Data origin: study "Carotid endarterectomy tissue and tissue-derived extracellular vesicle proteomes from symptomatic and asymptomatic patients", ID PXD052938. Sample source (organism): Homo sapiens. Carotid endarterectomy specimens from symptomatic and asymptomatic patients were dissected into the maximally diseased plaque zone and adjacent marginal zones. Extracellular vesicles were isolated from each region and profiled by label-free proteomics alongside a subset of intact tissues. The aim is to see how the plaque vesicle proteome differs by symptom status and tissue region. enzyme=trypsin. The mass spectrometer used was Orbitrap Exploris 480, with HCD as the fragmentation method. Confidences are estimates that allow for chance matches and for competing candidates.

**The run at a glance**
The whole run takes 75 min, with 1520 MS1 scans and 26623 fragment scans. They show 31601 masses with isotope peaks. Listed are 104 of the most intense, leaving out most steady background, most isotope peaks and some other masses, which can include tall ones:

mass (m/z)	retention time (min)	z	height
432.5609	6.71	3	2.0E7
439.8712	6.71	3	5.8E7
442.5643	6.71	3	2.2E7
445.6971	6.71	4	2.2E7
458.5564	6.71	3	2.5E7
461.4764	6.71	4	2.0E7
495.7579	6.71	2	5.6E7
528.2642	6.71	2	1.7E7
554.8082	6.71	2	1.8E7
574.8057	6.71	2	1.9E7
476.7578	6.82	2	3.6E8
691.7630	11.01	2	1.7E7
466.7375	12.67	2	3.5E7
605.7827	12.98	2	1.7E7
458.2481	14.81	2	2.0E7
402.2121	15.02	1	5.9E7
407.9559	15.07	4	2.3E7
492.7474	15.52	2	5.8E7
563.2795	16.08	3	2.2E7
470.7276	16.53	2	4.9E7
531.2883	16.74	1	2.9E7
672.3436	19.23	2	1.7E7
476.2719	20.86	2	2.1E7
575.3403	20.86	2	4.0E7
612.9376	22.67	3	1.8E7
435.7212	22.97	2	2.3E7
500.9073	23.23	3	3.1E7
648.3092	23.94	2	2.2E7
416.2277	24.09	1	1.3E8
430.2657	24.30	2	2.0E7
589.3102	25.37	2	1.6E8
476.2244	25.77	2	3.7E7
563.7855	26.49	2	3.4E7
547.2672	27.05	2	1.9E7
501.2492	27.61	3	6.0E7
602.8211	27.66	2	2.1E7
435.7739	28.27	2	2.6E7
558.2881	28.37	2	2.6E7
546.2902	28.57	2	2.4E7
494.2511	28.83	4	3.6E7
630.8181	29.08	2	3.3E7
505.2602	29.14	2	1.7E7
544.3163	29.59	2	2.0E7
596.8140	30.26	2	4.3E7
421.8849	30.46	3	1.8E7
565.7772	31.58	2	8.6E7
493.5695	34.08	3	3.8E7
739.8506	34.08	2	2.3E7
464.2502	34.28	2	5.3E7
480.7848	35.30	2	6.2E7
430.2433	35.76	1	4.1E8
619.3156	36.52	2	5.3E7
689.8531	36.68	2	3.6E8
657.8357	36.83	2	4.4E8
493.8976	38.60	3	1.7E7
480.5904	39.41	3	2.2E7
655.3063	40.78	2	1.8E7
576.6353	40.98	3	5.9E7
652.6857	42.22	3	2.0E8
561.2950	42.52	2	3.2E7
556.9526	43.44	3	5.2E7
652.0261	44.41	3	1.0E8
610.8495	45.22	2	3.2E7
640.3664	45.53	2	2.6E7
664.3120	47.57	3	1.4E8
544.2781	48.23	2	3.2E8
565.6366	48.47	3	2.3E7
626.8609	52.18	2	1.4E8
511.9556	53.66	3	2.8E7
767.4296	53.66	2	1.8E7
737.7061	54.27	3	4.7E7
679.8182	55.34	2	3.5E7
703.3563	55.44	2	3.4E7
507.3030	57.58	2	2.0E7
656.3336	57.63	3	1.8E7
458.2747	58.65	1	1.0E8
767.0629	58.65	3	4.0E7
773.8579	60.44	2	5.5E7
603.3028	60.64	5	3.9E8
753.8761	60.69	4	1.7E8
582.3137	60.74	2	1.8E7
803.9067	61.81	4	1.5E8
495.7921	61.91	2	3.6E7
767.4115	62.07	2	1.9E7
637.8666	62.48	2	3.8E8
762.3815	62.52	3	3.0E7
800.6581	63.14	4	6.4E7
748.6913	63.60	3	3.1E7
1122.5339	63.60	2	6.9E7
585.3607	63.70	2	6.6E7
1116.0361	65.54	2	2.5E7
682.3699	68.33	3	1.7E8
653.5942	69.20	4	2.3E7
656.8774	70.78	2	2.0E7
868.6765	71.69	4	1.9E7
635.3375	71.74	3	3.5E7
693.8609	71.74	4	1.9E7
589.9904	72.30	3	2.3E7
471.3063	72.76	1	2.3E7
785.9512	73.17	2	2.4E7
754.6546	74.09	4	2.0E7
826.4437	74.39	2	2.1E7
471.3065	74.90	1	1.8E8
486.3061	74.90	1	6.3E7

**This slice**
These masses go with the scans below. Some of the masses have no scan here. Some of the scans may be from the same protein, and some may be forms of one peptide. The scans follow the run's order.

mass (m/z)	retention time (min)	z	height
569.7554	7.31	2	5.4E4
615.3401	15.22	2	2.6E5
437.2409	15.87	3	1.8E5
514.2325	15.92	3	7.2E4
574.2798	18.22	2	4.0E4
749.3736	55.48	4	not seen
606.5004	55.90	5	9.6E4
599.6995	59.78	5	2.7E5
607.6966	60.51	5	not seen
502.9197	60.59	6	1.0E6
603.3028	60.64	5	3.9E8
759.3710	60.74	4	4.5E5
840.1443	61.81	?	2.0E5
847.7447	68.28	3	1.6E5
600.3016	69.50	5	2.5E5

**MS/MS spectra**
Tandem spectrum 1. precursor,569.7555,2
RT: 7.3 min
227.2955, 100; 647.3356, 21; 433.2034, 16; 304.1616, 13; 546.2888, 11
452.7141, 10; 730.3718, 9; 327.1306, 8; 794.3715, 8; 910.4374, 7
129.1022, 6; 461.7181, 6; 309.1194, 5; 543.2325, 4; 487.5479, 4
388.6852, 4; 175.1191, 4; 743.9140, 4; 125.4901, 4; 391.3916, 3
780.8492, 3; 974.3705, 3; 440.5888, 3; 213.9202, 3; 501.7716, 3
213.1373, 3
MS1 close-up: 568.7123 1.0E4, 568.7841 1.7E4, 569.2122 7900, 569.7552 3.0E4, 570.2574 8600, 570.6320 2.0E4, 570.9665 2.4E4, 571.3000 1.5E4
Best match: ESQM[Oxidation]TIEER, 99%
What each peak is: 175.1191 [y1], 304.1616 [y2], 327.1306 [b3-H2O], 388.6852 [y6-H2O++], 433.2034 [y3], 452.7141 [y7-H2O++], 461.7181 [y7++], 546.2888 [y4], 647.3356 [y5], 730.3718 [y6-CH4SO], 794.3715 [y6]

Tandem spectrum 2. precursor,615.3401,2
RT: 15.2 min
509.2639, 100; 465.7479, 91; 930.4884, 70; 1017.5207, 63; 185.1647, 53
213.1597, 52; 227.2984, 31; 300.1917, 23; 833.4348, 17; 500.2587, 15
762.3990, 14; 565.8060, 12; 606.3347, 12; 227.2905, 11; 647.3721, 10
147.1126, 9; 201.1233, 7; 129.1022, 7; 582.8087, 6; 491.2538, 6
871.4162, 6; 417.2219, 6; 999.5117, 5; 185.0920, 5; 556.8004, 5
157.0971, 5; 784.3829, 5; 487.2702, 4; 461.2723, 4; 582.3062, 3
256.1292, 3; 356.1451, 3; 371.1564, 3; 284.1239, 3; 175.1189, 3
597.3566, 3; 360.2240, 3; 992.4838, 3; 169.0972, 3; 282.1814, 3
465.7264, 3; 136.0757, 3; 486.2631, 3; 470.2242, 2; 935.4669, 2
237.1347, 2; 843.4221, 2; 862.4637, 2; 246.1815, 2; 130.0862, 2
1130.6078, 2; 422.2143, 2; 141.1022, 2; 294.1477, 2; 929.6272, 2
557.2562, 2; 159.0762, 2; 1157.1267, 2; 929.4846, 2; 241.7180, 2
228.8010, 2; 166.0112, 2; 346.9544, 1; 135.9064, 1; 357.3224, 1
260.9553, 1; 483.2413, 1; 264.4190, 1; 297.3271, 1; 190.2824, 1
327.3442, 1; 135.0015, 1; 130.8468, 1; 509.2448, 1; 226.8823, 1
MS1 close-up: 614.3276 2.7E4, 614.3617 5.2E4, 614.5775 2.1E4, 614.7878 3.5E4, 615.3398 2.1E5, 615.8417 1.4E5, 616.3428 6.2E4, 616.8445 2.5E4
Best match: VLSPADK[Carboxymethyl]TNVK, 75%
What each peak is: 129.1022 [y1-H2O], 130.0862 [y1-NH3], 141.1022 [internal-PA-CO], 147.1126 [y1], 157.0971 [internal-SP-CO], 169.0972 [internal-PA], 185.0920 [internal-SP], 185.1647 [a2], 201.1233 [internal-LS], 213.1597 [b2], 246.1815 [y2], 256.1292 [internal-SPA], 282.1814 [b3-H2O], 284.1239 [internal-PAD], 300.1917 [b3], 360.2240 [y3], 371.1564 [internal-SPAD], 417.2219 [y7++], 461.2723 [y4], 465.7479 [y8++], 470.2242 [internal-PADK[Carboxymethyl]], 500.2587 [y9-H2O++], 509.2639 [y9++], 556.8004 [y10-H2O++], 565.8060 [y10++], 606.3347 [precursor-H2O++], 647.3721 [y5], 762.3990 [y6], 833.4348 [y7], 930.4884 [y8], 999.5117 [y9-H2O], 1017.5207 [y9], 1130.6078 [y10]

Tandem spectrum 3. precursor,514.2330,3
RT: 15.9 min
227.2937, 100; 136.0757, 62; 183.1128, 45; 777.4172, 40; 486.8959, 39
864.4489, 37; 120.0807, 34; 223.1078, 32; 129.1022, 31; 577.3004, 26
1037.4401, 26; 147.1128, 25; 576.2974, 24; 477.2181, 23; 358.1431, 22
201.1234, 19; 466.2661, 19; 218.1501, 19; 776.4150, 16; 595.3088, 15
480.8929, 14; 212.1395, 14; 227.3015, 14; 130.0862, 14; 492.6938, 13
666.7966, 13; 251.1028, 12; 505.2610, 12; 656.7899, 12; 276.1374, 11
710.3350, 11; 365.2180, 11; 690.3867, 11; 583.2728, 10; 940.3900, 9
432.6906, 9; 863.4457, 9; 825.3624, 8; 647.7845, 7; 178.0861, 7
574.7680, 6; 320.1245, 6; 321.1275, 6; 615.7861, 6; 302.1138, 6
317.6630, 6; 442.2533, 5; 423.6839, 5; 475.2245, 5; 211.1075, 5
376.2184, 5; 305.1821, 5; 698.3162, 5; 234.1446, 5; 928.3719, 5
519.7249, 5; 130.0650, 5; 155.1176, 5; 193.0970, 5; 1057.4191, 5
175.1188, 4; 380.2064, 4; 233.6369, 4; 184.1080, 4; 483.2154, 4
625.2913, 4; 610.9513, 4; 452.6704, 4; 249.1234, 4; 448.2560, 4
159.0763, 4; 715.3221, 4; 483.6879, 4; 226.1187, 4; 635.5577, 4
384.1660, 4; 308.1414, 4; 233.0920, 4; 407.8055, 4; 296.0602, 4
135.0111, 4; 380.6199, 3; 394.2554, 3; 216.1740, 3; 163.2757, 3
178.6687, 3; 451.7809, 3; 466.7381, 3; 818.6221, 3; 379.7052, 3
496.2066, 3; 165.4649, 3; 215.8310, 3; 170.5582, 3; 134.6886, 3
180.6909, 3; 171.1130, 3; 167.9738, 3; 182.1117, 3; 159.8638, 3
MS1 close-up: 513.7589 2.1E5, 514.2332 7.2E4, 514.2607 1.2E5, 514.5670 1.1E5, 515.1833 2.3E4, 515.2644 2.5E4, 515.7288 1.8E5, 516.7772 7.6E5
Best match: EVM[Oxidation]KPDDDETFAK, 99%
What each peak is: 120.0807 [imm(F)], 129.1022 [y1-H2O], 130.0862 [y1-NH3], 147.1128 [y1], 183.1128 [y3++], 201.1234 [a2], 211.1075 [b2-H2O], 218.1501 [y2], 233.6369 [y4++], 358.1431 [b3-H2O], 365.2180 [y3], 448.2560 [y4-H2O], 466.2661 [y4], 577.3004 [y5-H2O], 583.2728 [y10++], 595.3088 [y5], 647.7845 [y11-H2O++], 656.7899 [y11++], 698.3162 [b6-H2O], 710.3350 [y6], 825.3624 [y7], 928.3719 [b8-H2O], 940.3900 [y8], 1037.4401 [y9], 1057.4191 [b9-H2O]

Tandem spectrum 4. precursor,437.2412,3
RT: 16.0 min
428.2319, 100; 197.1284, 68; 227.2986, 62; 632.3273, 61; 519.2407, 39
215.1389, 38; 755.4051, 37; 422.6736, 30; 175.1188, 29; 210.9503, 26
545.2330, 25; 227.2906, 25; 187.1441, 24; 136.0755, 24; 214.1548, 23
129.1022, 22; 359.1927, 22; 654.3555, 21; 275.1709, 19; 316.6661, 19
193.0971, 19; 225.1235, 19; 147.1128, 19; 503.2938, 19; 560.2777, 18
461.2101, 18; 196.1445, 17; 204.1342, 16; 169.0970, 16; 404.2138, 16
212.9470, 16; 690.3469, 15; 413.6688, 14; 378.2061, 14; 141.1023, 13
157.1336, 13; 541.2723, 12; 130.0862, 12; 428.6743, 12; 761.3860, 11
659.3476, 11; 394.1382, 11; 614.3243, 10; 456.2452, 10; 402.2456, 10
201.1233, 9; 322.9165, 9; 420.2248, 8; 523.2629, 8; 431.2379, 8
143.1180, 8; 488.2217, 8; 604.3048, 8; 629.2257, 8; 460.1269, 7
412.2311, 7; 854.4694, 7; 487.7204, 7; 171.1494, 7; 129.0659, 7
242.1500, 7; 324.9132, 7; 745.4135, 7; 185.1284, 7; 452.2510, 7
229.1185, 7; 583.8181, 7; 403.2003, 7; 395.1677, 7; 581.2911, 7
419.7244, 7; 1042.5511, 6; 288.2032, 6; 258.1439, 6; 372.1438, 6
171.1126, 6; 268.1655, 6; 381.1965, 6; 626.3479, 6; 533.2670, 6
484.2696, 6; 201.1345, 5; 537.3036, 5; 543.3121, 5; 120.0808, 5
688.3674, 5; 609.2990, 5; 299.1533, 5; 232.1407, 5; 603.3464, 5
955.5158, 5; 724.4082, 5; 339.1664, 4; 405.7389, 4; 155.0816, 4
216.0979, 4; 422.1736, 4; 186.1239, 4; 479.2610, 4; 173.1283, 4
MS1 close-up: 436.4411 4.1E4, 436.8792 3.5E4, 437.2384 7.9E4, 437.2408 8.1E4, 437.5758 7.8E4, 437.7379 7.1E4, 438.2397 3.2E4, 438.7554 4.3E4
Best match: PAVSTVTLEHQK, 99%
What each peak is: 129.1022 [y1-H2O], 130.0862 [y1-NH3], 141.1023 [a2], 147.1128 [y1], 169.0970 [b2], 258.1439 [y2-NH3], 268.1655 [b3], 275.1709 [y2], 378.2061 [y6++], 412.2311 [y3], 431.2379 [precursor-H2O+++], 456.2452 [b5], 523.2629 [y4-H2O], 537.3036 [b6-H2O], 541.2723 [y4], 654.3555 [y5], 755.4051 [y6], 854.4694 [y7], 955.5158 [y8], 1042.5511 [y9]

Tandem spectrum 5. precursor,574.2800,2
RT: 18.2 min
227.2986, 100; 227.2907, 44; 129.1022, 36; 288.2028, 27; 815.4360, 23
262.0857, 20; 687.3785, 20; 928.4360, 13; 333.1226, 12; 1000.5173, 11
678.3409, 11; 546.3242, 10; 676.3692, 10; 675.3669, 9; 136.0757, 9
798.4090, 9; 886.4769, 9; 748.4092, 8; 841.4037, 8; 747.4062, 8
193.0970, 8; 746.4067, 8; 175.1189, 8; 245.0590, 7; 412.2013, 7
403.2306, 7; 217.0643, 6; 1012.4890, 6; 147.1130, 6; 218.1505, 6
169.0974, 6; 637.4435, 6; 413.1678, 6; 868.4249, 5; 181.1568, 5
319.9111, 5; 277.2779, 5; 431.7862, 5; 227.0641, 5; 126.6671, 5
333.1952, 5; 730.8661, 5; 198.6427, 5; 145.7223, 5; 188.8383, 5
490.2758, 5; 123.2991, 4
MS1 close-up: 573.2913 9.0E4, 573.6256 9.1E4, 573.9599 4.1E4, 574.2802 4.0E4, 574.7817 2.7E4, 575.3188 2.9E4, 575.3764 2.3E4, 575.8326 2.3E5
Best match: M[Oxidation]NAQGNLDLR, 99%
What each peak is: 175.1189 [y1], 245.0590 [b2-NH3], 262.0857 [b2], 288.2028 [y2], 333.1226 [b3], 403.2306 [y3], 687.3785 [y6], 798.4090 [y7-NH3], 815.4360 [y7], 886.4769 [y8], 1000.5173 [y9]

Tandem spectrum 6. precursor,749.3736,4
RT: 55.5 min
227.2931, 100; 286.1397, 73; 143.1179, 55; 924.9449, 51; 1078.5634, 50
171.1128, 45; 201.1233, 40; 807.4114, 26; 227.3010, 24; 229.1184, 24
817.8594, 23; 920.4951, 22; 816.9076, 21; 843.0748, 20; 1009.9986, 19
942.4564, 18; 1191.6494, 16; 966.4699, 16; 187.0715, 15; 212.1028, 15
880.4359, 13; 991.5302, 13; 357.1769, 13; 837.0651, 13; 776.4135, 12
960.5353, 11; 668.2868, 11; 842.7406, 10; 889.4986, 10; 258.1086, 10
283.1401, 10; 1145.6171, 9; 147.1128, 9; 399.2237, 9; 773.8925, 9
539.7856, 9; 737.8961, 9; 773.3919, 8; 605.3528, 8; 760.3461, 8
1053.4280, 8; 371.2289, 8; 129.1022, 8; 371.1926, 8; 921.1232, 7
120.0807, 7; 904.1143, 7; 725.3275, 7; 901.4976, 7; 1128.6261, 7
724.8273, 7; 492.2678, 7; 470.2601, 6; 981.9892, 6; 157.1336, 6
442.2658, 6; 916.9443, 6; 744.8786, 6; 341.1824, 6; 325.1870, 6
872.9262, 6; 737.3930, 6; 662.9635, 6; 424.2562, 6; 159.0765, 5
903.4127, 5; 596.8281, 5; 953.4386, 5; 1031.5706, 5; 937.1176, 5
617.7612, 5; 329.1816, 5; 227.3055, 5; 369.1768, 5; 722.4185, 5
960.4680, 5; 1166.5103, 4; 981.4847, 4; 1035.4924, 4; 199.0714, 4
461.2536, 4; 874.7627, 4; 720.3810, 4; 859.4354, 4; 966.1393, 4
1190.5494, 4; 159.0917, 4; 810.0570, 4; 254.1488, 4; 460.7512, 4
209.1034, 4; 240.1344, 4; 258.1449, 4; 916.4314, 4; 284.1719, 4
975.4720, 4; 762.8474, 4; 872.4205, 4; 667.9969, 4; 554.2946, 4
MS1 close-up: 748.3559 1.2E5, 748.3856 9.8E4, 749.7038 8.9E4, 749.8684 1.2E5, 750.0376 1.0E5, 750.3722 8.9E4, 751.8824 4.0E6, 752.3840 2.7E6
Best match: VADALTNAVAHVDD[Dehydrated]M[Oxidation]PNALSALSDLHAHK, 60%; alternatively VADALTNAVAHVD[Dehydrated]DM[Oxidation]PNALSALSDLHAHK, 25%
What each peak is (best match): 129.1022 [y1-H2O], 143.1179 [a2], 147.1128 [y1], 171.1128 [b2], 258.1086 [internal-ADA], 258.1449 [a3], 283.1401 [internal-PNA], 284.1719 [y2], 286.1397 [b3], 329.1816 [a4], 357.1769 [b4], 371.1926 [internal-ADAL], 442.2658 [a5], 460.7512 [y8++], 461.2536 [y8++ iso1], 470.2601 [b5], 492.2678 [y4], 539.7856 [y10++], 554.2946 [internal-PNALSA], 605.3528 [y5], 720.3810 [y6], 737.3930 [y14++], 737.8961 [y14++ iso1], 744.8786 [precursor-H2O++++], 807.4114 [y7], 920.4951 [y8], 966.4699 [y18++], 991.5302 [y9], 1078.5634 [y10], 1191.6494 [y11]

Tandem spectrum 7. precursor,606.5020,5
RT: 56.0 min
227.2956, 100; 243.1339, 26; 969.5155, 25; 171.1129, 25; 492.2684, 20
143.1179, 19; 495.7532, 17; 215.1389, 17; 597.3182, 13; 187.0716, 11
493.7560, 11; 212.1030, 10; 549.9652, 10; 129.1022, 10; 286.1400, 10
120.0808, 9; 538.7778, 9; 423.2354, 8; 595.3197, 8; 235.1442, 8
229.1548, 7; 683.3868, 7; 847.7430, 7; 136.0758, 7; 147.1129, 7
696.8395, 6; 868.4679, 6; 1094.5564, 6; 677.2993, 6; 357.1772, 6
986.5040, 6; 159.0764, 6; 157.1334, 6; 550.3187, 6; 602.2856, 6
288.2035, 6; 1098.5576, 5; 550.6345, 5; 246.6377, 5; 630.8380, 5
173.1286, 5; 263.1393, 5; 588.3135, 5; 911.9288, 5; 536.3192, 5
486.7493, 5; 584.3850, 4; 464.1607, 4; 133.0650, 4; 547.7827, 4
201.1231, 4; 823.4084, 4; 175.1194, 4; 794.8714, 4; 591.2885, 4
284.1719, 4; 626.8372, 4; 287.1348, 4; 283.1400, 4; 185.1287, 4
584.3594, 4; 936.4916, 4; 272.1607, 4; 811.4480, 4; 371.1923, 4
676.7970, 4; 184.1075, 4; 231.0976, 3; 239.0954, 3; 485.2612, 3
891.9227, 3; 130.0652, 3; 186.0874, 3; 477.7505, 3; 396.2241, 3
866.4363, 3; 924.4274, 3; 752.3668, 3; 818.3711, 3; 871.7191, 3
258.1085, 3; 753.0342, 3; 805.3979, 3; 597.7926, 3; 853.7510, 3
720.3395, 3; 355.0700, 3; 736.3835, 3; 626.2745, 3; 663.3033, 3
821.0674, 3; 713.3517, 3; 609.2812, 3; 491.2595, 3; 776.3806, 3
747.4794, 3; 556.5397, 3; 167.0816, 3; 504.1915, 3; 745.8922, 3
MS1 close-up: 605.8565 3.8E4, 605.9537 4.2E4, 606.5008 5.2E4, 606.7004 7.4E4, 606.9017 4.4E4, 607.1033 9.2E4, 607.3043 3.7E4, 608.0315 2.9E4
Best match: not identified

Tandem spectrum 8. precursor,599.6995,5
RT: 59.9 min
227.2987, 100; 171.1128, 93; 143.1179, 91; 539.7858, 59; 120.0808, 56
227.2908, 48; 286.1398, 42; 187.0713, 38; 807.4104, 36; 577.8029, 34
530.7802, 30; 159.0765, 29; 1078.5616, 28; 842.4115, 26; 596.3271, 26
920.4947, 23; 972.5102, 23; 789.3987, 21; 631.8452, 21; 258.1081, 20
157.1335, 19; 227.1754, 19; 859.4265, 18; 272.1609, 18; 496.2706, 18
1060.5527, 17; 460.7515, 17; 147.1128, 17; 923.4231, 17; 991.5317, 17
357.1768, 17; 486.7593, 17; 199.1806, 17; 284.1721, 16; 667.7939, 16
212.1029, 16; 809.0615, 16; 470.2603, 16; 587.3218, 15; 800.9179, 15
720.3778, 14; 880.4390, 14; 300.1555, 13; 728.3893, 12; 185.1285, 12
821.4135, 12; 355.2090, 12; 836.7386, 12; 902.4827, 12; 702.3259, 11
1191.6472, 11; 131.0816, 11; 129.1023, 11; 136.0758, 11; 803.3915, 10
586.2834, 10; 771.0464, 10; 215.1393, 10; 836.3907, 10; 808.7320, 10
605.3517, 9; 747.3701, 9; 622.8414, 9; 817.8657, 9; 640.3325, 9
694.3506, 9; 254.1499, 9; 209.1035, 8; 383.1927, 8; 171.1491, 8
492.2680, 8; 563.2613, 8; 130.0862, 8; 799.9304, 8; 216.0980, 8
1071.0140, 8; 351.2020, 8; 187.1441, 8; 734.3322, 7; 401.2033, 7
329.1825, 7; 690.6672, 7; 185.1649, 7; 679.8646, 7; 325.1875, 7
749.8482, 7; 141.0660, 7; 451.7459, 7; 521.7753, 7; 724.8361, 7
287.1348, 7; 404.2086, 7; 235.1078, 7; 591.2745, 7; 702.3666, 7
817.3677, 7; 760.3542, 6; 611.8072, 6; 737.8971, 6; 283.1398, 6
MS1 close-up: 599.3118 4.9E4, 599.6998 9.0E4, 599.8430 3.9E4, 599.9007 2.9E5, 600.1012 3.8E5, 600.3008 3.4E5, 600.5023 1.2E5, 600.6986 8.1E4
Best match: not identified

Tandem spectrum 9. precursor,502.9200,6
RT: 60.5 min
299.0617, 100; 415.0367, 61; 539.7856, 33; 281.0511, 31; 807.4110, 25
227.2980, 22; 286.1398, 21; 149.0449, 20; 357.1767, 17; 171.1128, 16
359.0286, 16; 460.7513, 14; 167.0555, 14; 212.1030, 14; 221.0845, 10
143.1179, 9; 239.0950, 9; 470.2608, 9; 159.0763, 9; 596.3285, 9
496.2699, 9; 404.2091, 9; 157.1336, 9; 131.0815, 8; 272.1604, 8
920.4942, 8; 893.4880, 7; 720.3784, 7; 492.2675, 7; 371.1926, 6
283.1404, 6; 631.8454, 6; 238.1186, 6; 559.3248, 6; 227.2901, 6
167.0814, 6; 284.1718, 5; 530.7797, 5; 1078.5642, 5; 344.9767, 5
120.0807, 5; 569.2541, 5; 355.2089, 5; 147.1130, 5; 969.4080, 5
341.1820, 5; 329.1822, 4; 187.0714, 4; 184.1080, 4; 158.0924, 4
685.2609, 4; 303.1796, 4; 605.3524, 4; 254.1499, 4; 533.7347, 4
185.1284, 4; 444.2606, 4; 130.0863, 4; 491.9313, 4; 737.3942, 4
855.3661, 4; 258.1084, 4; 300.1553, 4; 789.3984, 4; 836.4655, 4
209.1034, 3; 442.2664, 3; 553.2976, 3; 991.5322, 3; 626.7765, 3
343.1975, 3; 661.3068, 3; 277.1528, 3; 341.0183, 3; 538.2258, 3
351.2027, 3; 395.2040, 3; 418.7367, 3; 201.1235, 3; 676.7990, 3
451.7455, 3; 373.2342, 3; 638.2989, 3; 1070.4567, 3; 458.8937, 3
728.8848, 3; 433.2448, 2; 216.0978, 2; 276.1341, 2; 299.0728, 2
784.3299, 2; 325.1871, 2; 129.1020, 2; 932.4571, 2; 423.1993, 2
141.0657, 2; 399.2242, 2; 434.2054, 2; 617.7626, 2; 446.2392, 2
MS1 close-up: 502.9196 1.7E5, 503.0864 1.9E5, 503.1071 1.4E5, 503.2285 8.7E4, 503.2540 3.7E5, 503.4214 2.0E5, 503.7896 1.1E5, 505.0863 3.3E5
Best match: VADALTNAVAHVDDM[Oxidation]PNALSALSDLHAHK, 99%
What each peak is: 129.1020 [y1-H2O], 130.0863 [y1-NH3], 143.1179 [a2], 147.1130 [y1], 171.1128 [b2], 254.1499 [internal-ALS-H2O], 258.1084 [internal-ADA], 272.1604 [internal-ALS], 283.1404 [internal-PNA], 284.1718 [y2], 286.1398 [b3], 300.1553 [internal-DAL], 303.1796 [y5++], 329.1822 [a4], 343.1975 [internal-ALSA], 355.2089 [y3], 357.1767 [b4], 371.1926 [internal-ADAL], 395.2040 [y7-H2O++], 404.2091 [y7++], 423.1993 [internal-AHVD], 442.2664 [a5], 451.7455 [y8-H2O++], 460.7513 [y8++], 470.2608 [b5], 491.9313 [y14+++], 492.2675 [y4], 496.2699 [y9++], 530.7797 [y10-H2O++], 539.7856 [y10++], 553.2976 [b6-H2O], 596.3285 [y11++], 605.3524 [y5], 631.8454 [y12++], 720.3784 [y6], 728.8848 [y14-NH3++], 737.3942 [y14++], 789.3984 [y7-H2O], 807.4110 [y7], 920.4942 [y8], 991.5322 [y9], 1078.5642 [y10]

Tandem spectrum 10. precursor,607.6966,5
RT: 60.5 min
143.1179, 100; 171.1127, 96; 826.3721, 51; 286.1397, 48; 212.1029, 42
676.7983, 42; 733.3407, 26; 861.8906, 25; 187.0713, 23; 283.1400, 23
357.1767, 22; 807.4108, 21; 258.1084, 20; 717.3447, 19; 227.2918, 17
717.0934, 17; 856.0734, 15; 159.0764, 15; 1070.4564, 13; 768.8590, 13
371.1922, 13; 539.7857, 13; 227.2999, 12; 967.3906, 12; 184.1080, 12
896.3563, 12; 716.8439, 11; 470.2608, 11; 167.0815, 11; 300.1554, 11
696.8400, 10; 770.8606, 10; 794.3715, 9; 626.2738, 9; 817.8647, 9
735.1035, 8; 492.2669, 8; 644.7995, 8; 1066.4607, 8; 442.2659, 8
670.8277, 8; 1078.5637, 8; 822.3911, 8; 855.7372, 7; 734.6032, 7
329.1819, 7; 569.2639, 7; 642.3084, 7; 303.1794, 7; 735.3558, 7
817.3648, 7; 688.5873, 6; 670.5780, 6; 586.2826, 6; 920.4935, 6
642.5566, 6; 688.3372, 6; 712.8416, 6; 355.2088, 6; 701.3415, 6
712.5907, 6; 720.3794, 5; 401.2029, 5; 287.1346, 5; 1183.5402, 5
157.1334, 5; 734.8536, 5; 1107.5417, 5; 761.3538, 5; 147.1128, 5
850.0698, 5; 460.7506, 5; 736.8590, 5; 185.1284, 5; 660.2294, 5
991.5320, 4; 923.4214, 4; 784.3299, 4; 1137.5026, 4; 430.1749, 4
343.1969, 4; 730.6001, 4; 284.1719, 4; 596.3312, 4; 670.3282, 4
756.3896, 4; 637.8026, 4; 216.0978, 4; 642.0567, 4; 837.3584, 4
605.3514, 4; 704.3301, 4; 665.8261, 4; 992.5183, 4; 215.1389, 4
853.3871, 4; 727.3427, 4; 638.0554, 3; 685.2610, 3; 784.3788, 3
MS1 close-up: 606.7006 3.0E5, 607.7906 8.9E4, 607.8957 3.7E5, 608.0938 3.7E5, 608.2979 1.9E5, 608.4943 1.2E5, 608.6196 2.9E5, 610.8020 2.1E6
Compared with scan 9, this peptide measures about 21.97 Da heavier. Recurring here: that scan's y6, y7, y8, y8++, y9, y10, y10++ and y11++.
Best match: VADALTNAVAHVDDMPNALSALSDLHAHK with a potassium ion in place of a proton (+37.956 Da); the site is not settled, 90%
What each peak is: 143.1179 [a2], 147.1128 [y1], 171.1127 [b2], 258.1084 [internal-ADA], 283.1400 [internal-PNA], 284.1719 [y2], 286.1397 [b3], 287.1346 [internal-TNA], 300.1554 [internal-DAL], 303.1794 [y5++], 329.1819 [a4], 343.1969 [internal-ALSA], 355.2088 [y3], 357.1767 [b4], 371.1922 [internal-ADAL], 401.2029 [internal-DALT], 442.2659 [a5], 460.7506 [y8++], 470.2608 [b5], 492.2669 [y4], 539.7857 [y10++], 596.3312 [y11++], 605.3514 [y5], 720.3794 [y6], 727.3427 [y20+++], 756.3896 [b8], 807.4108 [y7], 855.7372 [y24+++], 856.0734 [y24+++ iso1], 920.4935 [y8], 991.5320 [y9], 1078.5637 [y10]

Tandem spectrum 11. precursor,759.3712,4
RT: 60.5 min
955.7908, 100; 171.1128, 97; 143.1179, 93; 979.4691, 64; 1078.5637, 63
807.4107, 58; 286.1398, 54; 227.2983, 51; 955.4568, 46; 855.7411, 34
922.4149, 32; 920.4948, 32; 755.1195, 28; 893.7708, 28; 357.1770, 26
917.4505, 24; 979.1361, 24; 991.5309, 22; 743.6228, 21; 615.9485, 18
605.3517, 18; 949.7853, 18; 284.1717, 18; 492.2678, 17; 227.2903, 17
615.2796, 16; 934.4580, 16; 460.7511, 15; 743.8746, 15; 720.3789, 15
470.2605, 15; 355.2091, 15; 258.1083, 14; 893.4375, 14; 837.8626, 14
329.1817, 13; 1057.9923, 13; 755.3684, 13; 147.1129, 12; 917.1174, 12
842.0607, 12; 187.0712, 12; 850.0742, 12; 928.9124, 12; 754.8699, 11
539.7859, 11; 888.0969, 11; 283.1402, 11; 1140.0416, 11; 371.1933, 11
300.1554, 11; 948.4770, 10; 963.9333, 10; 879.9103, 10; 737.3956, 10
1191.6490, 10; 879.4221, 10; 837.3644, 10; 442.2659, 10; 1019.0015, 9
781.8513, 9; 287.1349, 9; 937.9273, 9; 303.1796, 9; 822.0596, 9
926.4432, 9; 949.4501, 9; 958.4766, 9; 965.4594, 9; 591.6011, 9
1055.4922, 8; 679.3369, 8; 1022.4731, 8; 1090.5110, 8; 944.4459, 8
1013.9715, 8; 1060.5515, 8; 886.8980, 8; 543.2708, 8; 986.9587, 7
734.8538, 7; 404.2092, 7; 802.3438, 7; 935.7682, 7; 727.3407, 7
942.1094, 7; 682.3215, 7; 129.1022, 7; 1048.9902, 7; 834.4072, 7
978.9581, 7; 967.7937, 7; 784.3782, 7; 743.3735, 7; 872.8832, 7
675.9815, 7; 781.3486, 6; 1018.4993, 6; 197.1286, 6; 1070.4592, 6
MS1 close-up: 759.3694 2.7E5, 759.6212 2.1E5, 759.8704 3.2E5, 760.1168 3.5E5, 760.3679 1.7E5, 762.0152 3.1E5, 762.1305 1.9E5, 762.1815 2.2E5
Against scan 9, this peptide measures about 21.98 Da heavier. The peaks in common include scan 9's y7, y7++, y8, y8++, y9, y10, y10++ and y14++.
Best match: VADALTNAVAHVDDM[Oxidation]PNALSALSDLHAHK with a sodium ion in place of a proton (+21.982 Da) (unlocalised), 90%
What each peak is: 129.1022 [y1-H2O], 143.1179 [a2], 147.1129 [y1], 171.1128 [b2], 187.0712 [internal-AD], 258.1083 [internal-ADA], 283.1402 [internal-PNA], 284.1717 [y2], 286.1398 [b3], 287.1349 [internal-TNA], 300.1554 [internal-DAL], 303.1796 [y5++], 329.1817 [a4], 355.2091 [y3], 357.1770 [b4], 371.1933 [internal-ADAL], 404.2092 [y7++], 442.2659 [a5], 460.7511 [y8++], 470.2605 [b5], 492.2678 [y4], 539.7859 [y10++], 605.3517 [y5], 720.3789 [y6], 727.3407 [y20+++], 737.3956 [y14++], 743.3735 [precursor-CH4SO++++], 743.6228 [precursor-CH4SO++++ iso1], 743.8746 [precursor-CH4SO++++ iso2], 754.8699 [precursor-H2O++++], 755.1195 [precursor-NH3++++], 755.3684 [precursor-NH3++++ iso1], 781.3486 [b15++], 781.8513 [b15++ iso1], 807.4107 [y7], 822.0596 [y23+++], 855.7411 [y24+++], 879.4221 [y16++], 886.8980 [b17++], 893.4375 [y25+++], 893.7708 [y25+++ iso1], 917.1174 [y26+++], 917.4505 [y26+++ iso1], 920.4948 [y8], 922.4149 [b18++], 955.4568 [y27+++], 955.7908 [y27+++ iso1], 978.9581 [b19++], 979.1361 [y28+++], 979.4691 [y28+++ iso1], 991.5309 [y9], 1022.4731 [b20++], 1048.9902 [b21-H2O++], 1057.9923 [b21++], 1060.5515 [y10-H2O], 1078.5637 [y10], 1090.5110 [y20++], 1140.0416 [y21++], 1191.6490 [y11]

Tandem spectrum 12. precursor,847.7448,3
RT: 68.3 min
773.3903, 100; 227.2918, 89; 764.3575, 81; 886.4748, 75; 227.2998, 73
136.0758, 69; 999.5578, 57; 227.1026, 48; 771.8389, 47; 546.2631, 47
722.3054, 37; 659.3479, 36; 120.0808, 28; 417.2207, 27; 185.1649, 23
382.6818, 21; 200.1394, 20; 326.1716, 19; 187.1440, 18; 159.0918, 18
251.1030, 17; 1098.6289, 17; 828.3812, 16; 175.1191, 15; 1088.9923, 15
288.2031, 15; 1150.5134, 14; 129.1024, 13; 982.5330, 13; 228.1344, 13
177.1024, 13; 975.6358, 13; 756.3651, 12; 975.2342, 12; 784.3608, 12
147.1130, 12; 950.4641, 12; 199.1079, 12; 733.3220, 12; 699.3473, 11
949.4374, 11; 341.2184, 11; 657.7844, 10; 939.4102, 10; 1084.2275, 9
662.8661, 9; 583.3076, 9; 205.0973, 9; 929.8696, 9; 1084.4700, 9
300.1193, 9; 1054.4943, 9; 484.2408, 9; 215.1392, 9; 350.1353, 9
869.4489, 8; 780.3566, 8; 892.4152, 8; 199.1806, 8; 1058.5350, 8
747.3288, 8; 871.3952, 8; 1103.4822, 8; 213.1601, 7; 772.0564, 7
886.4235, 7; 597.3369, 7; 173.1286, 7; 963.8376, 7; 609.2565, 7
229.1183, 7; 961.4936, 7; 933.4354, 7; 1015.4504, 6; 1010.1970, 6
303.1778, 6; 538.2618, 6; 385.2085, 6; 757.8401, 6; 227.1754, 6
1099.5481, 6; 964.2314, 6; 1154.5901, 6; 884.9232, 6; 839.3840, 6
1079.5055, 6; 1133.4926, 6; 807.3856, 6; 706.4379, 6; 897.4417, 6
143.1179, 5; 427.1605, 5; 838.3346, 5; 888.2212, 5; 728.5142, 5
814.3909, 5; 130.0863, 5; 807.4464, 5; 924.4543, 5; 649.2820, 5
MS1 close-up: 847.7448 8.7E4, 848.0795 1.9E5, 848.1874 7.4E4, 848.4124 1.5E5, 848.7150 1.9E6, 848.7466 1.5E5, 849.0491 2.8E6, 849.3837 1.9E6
Best match: DYALHVGDGSSDPEVLLNIENQR, 99%
What each peak is: 136.0758 [imm(Y)], 175.1191 [y1], 185.1649 [internal-VL-CO], 199.1079 [internal-PE-CO], 199.1806 [internal-LL-CO], 200.1394 [internal-LN-CO], 213.1601 [internal-VL], 227.1026 [internal-PE], 227.1754 [internal-LL], 228.1344 [internal-LN], 229.1183 [internal-EV], 251.1030 [a2], 300.1193 [internal-SDP], 303.1778 [y2], 326.1716 [internal-PEV], 341.2184 [internal-LLN], 350.1353 [b3], 417.2207 [y3], 546.2631 [y4], 609.2565 [b12++], 657.7844 [b13++], 659.3479 [y5], 662.8661 [y11++], 699.3473 [b6], 722.3054 [b14++], 756.3651 [b7], 771.8389 [b15++], 773.3903 [y6], 828.3812 [b16++], 869.4489 [y7-NH3], 871.3952 [b8], 884.9232 [b17++], 886.4748 [y7], 933.4354 [b18-NH3++], 982.5330 [y8-NH3], 999.5578 [y8], 1015.4504 [b10], 1054.4943 [b20-NH3++], 1084.4700 [b11-H2O], 1098.6289 [y9]

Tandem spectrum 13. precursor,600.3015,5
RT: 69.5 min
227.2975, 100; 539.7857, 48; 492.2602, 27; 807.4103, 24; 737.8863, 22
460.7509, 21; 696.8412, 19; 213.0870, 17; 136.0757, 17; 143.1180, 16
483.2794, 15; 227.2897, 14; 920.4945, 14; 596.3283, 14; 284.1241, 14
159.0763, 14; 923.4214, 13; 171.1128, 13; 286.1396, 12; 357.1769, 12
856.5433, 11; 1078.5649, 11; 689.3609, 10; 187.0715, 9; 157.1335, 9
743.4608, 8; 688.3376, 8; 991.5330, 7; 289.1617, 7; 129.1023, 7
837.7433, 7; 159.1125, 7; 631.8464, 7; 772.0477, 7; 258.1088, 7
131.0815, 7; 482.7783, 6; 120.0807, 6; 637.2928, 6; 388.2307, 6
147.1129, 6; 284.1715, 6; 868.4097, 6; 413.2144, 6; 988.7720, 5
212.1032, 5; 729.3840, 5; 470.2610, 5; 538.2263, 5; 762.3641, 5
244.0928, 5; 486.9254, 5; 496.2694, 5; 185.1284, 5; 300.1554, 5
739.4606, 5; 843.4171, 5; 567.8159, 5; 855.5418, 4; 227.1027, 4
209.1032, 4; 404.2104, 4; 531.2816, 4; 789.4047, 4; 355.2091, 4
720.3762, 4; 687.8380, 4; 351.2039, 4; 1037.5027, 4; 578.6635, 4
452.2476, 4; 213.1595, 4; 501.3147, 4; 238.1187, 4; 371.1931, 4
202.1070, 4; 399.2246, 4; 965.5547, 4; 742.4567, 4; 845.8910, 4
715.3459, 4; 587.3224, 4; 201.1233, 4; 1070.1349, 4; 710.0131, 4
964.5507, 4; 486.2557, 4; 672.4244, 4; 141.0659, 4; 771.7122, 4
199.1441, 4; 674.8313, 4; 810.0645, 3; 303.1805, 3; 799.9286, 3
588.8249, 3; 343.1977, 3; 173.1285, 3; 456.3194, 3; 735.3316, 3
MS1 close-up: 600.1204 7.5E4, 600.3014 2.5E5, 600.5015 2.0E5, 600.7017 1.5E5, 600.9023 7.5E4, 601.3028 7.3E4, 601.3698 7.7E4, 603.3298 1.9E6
Compared with scan 9, the neutral mass is about 15.01 Da lighter. The peaks in common include scan 9's y8, y8++, y9, y9++, y10, y10++, y11++ and y12++.
Best match: VADALTNAVAHVDDMPN[Deamidated]ALSALSDLHAHK, 98%
What each peak is: 129.1023 [y1-H2O], 131.0815 [internal-SA-CO], 141.0659 [internal-SA-H2O], 143.1180 [a2], 147.1129 [y1], 157.1335 [internal-AL-CO], 159.0763 [internal-SA], 171.1128 [b2], 173.1285 [internal-LS-CO], 185.1284 [internal-AL], 187.0715 [internal-AD], 201.1233 [internal-LS], 209.1032 [internal-AH], 213.0870 [internal-PN[Deamidated]], 258.1088 [internal-ADA], 284.1241 [internal-PN[Deamidated]A], 284.1715 [y2], 286.1396 [b3], 300.1554 [internal-DAL], 303.1805 [y5++], 343.1977 [internal-ALSA], 355.2091 [y3], 357.1769 [b4], 371.1931 [internal-ADAL], 404.2104 [y7++], 452.2476 [b5-H2O], 460.7509 [y8++], 470.2610 [b5], 496.2694 [y9++], 539.7857 [y10++], 587.3224 [y11-H2O++], 596.3283 [y11++], 631.8464 [y12++], 687.8380 [b14-H2O++], 689.3609 [y13++], 696.8412 [b14++], 720.3762 [y6], 737.8863 [y14++], 762.3641 [b15++], 771.7122 [y22+++], 772.0477 [y22+++ iso1], 789.4047 [y7-H2O], 807.4103 [y7], 843.4171 [y24+++], 868.4097 [b17++], 920.4945 [y8], 991.5330 [y9], 1078.5649 [y10]

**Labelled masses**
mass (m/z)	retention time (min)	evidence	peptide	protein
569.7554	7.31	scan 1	ESQM[Oxidation]TIEER	SVIL
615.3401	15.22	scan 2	VLSPADK[Carboxymethyl]TNVK (uncertain)	HBA1 (or a close relative), if the peptide is right
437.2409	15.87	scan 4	PAVSTVTLEHQK	SVIL
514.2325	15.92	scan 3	EVM[Oxidation]KPDDDETFAK	SVIL
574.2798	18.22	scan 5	M[Oxidation]NAQGNLDLR	SVIL
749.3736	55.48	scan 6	VADALTNAVAHVDD[Dehydrated]M[Oxidation]PNALSALSDLHAHK (site uncertain)	HBA1 (or a close relative)
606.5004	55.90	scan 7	unknown	-
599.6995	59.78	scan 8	unknown	-
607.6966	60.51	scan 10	VADALTNAVAHVDDMPNALSALSDLHAHK and a potassium ion in place of a proton (+37.956 Da), position not fixed by the fragments	HBA1 (or a close relative)
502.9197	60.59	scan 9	VADALTNAVAHVDDM[Oxidation]PNALSALSDLHAHK	HBA1 (or a close relative)
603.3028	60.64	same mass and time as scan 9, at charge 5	VADALTNAVAHVDDM[Oxidation]PNALSALSDLHAHK	HBA1 (or a close relative)
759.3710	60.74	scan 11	VADALTNAVAHVDDM[Oxidation]PNALSALSDLHAHK with a sodium ion in place of a proton (+21.982 Da) (unlocalised)	HBA1 (or a close relative)
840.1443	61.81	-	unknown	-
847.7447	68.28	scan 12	DYALHVGDGSSDPEVLLNIENQR	SVIL
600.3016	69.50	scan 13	VADALTNAVAHVDDMPN[Deamidated]ALSALSDLHAHK	HBA1 (or a close relative)

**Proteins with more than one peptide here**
- Scans 1, 3, 4, 5 and 12: 5 peptides of Supervillin (SVIL, O95425). These scans cover residues 184-206, 480-491, 1023-1032, 1179-1187 and 1298-1310 of its 2214 residues.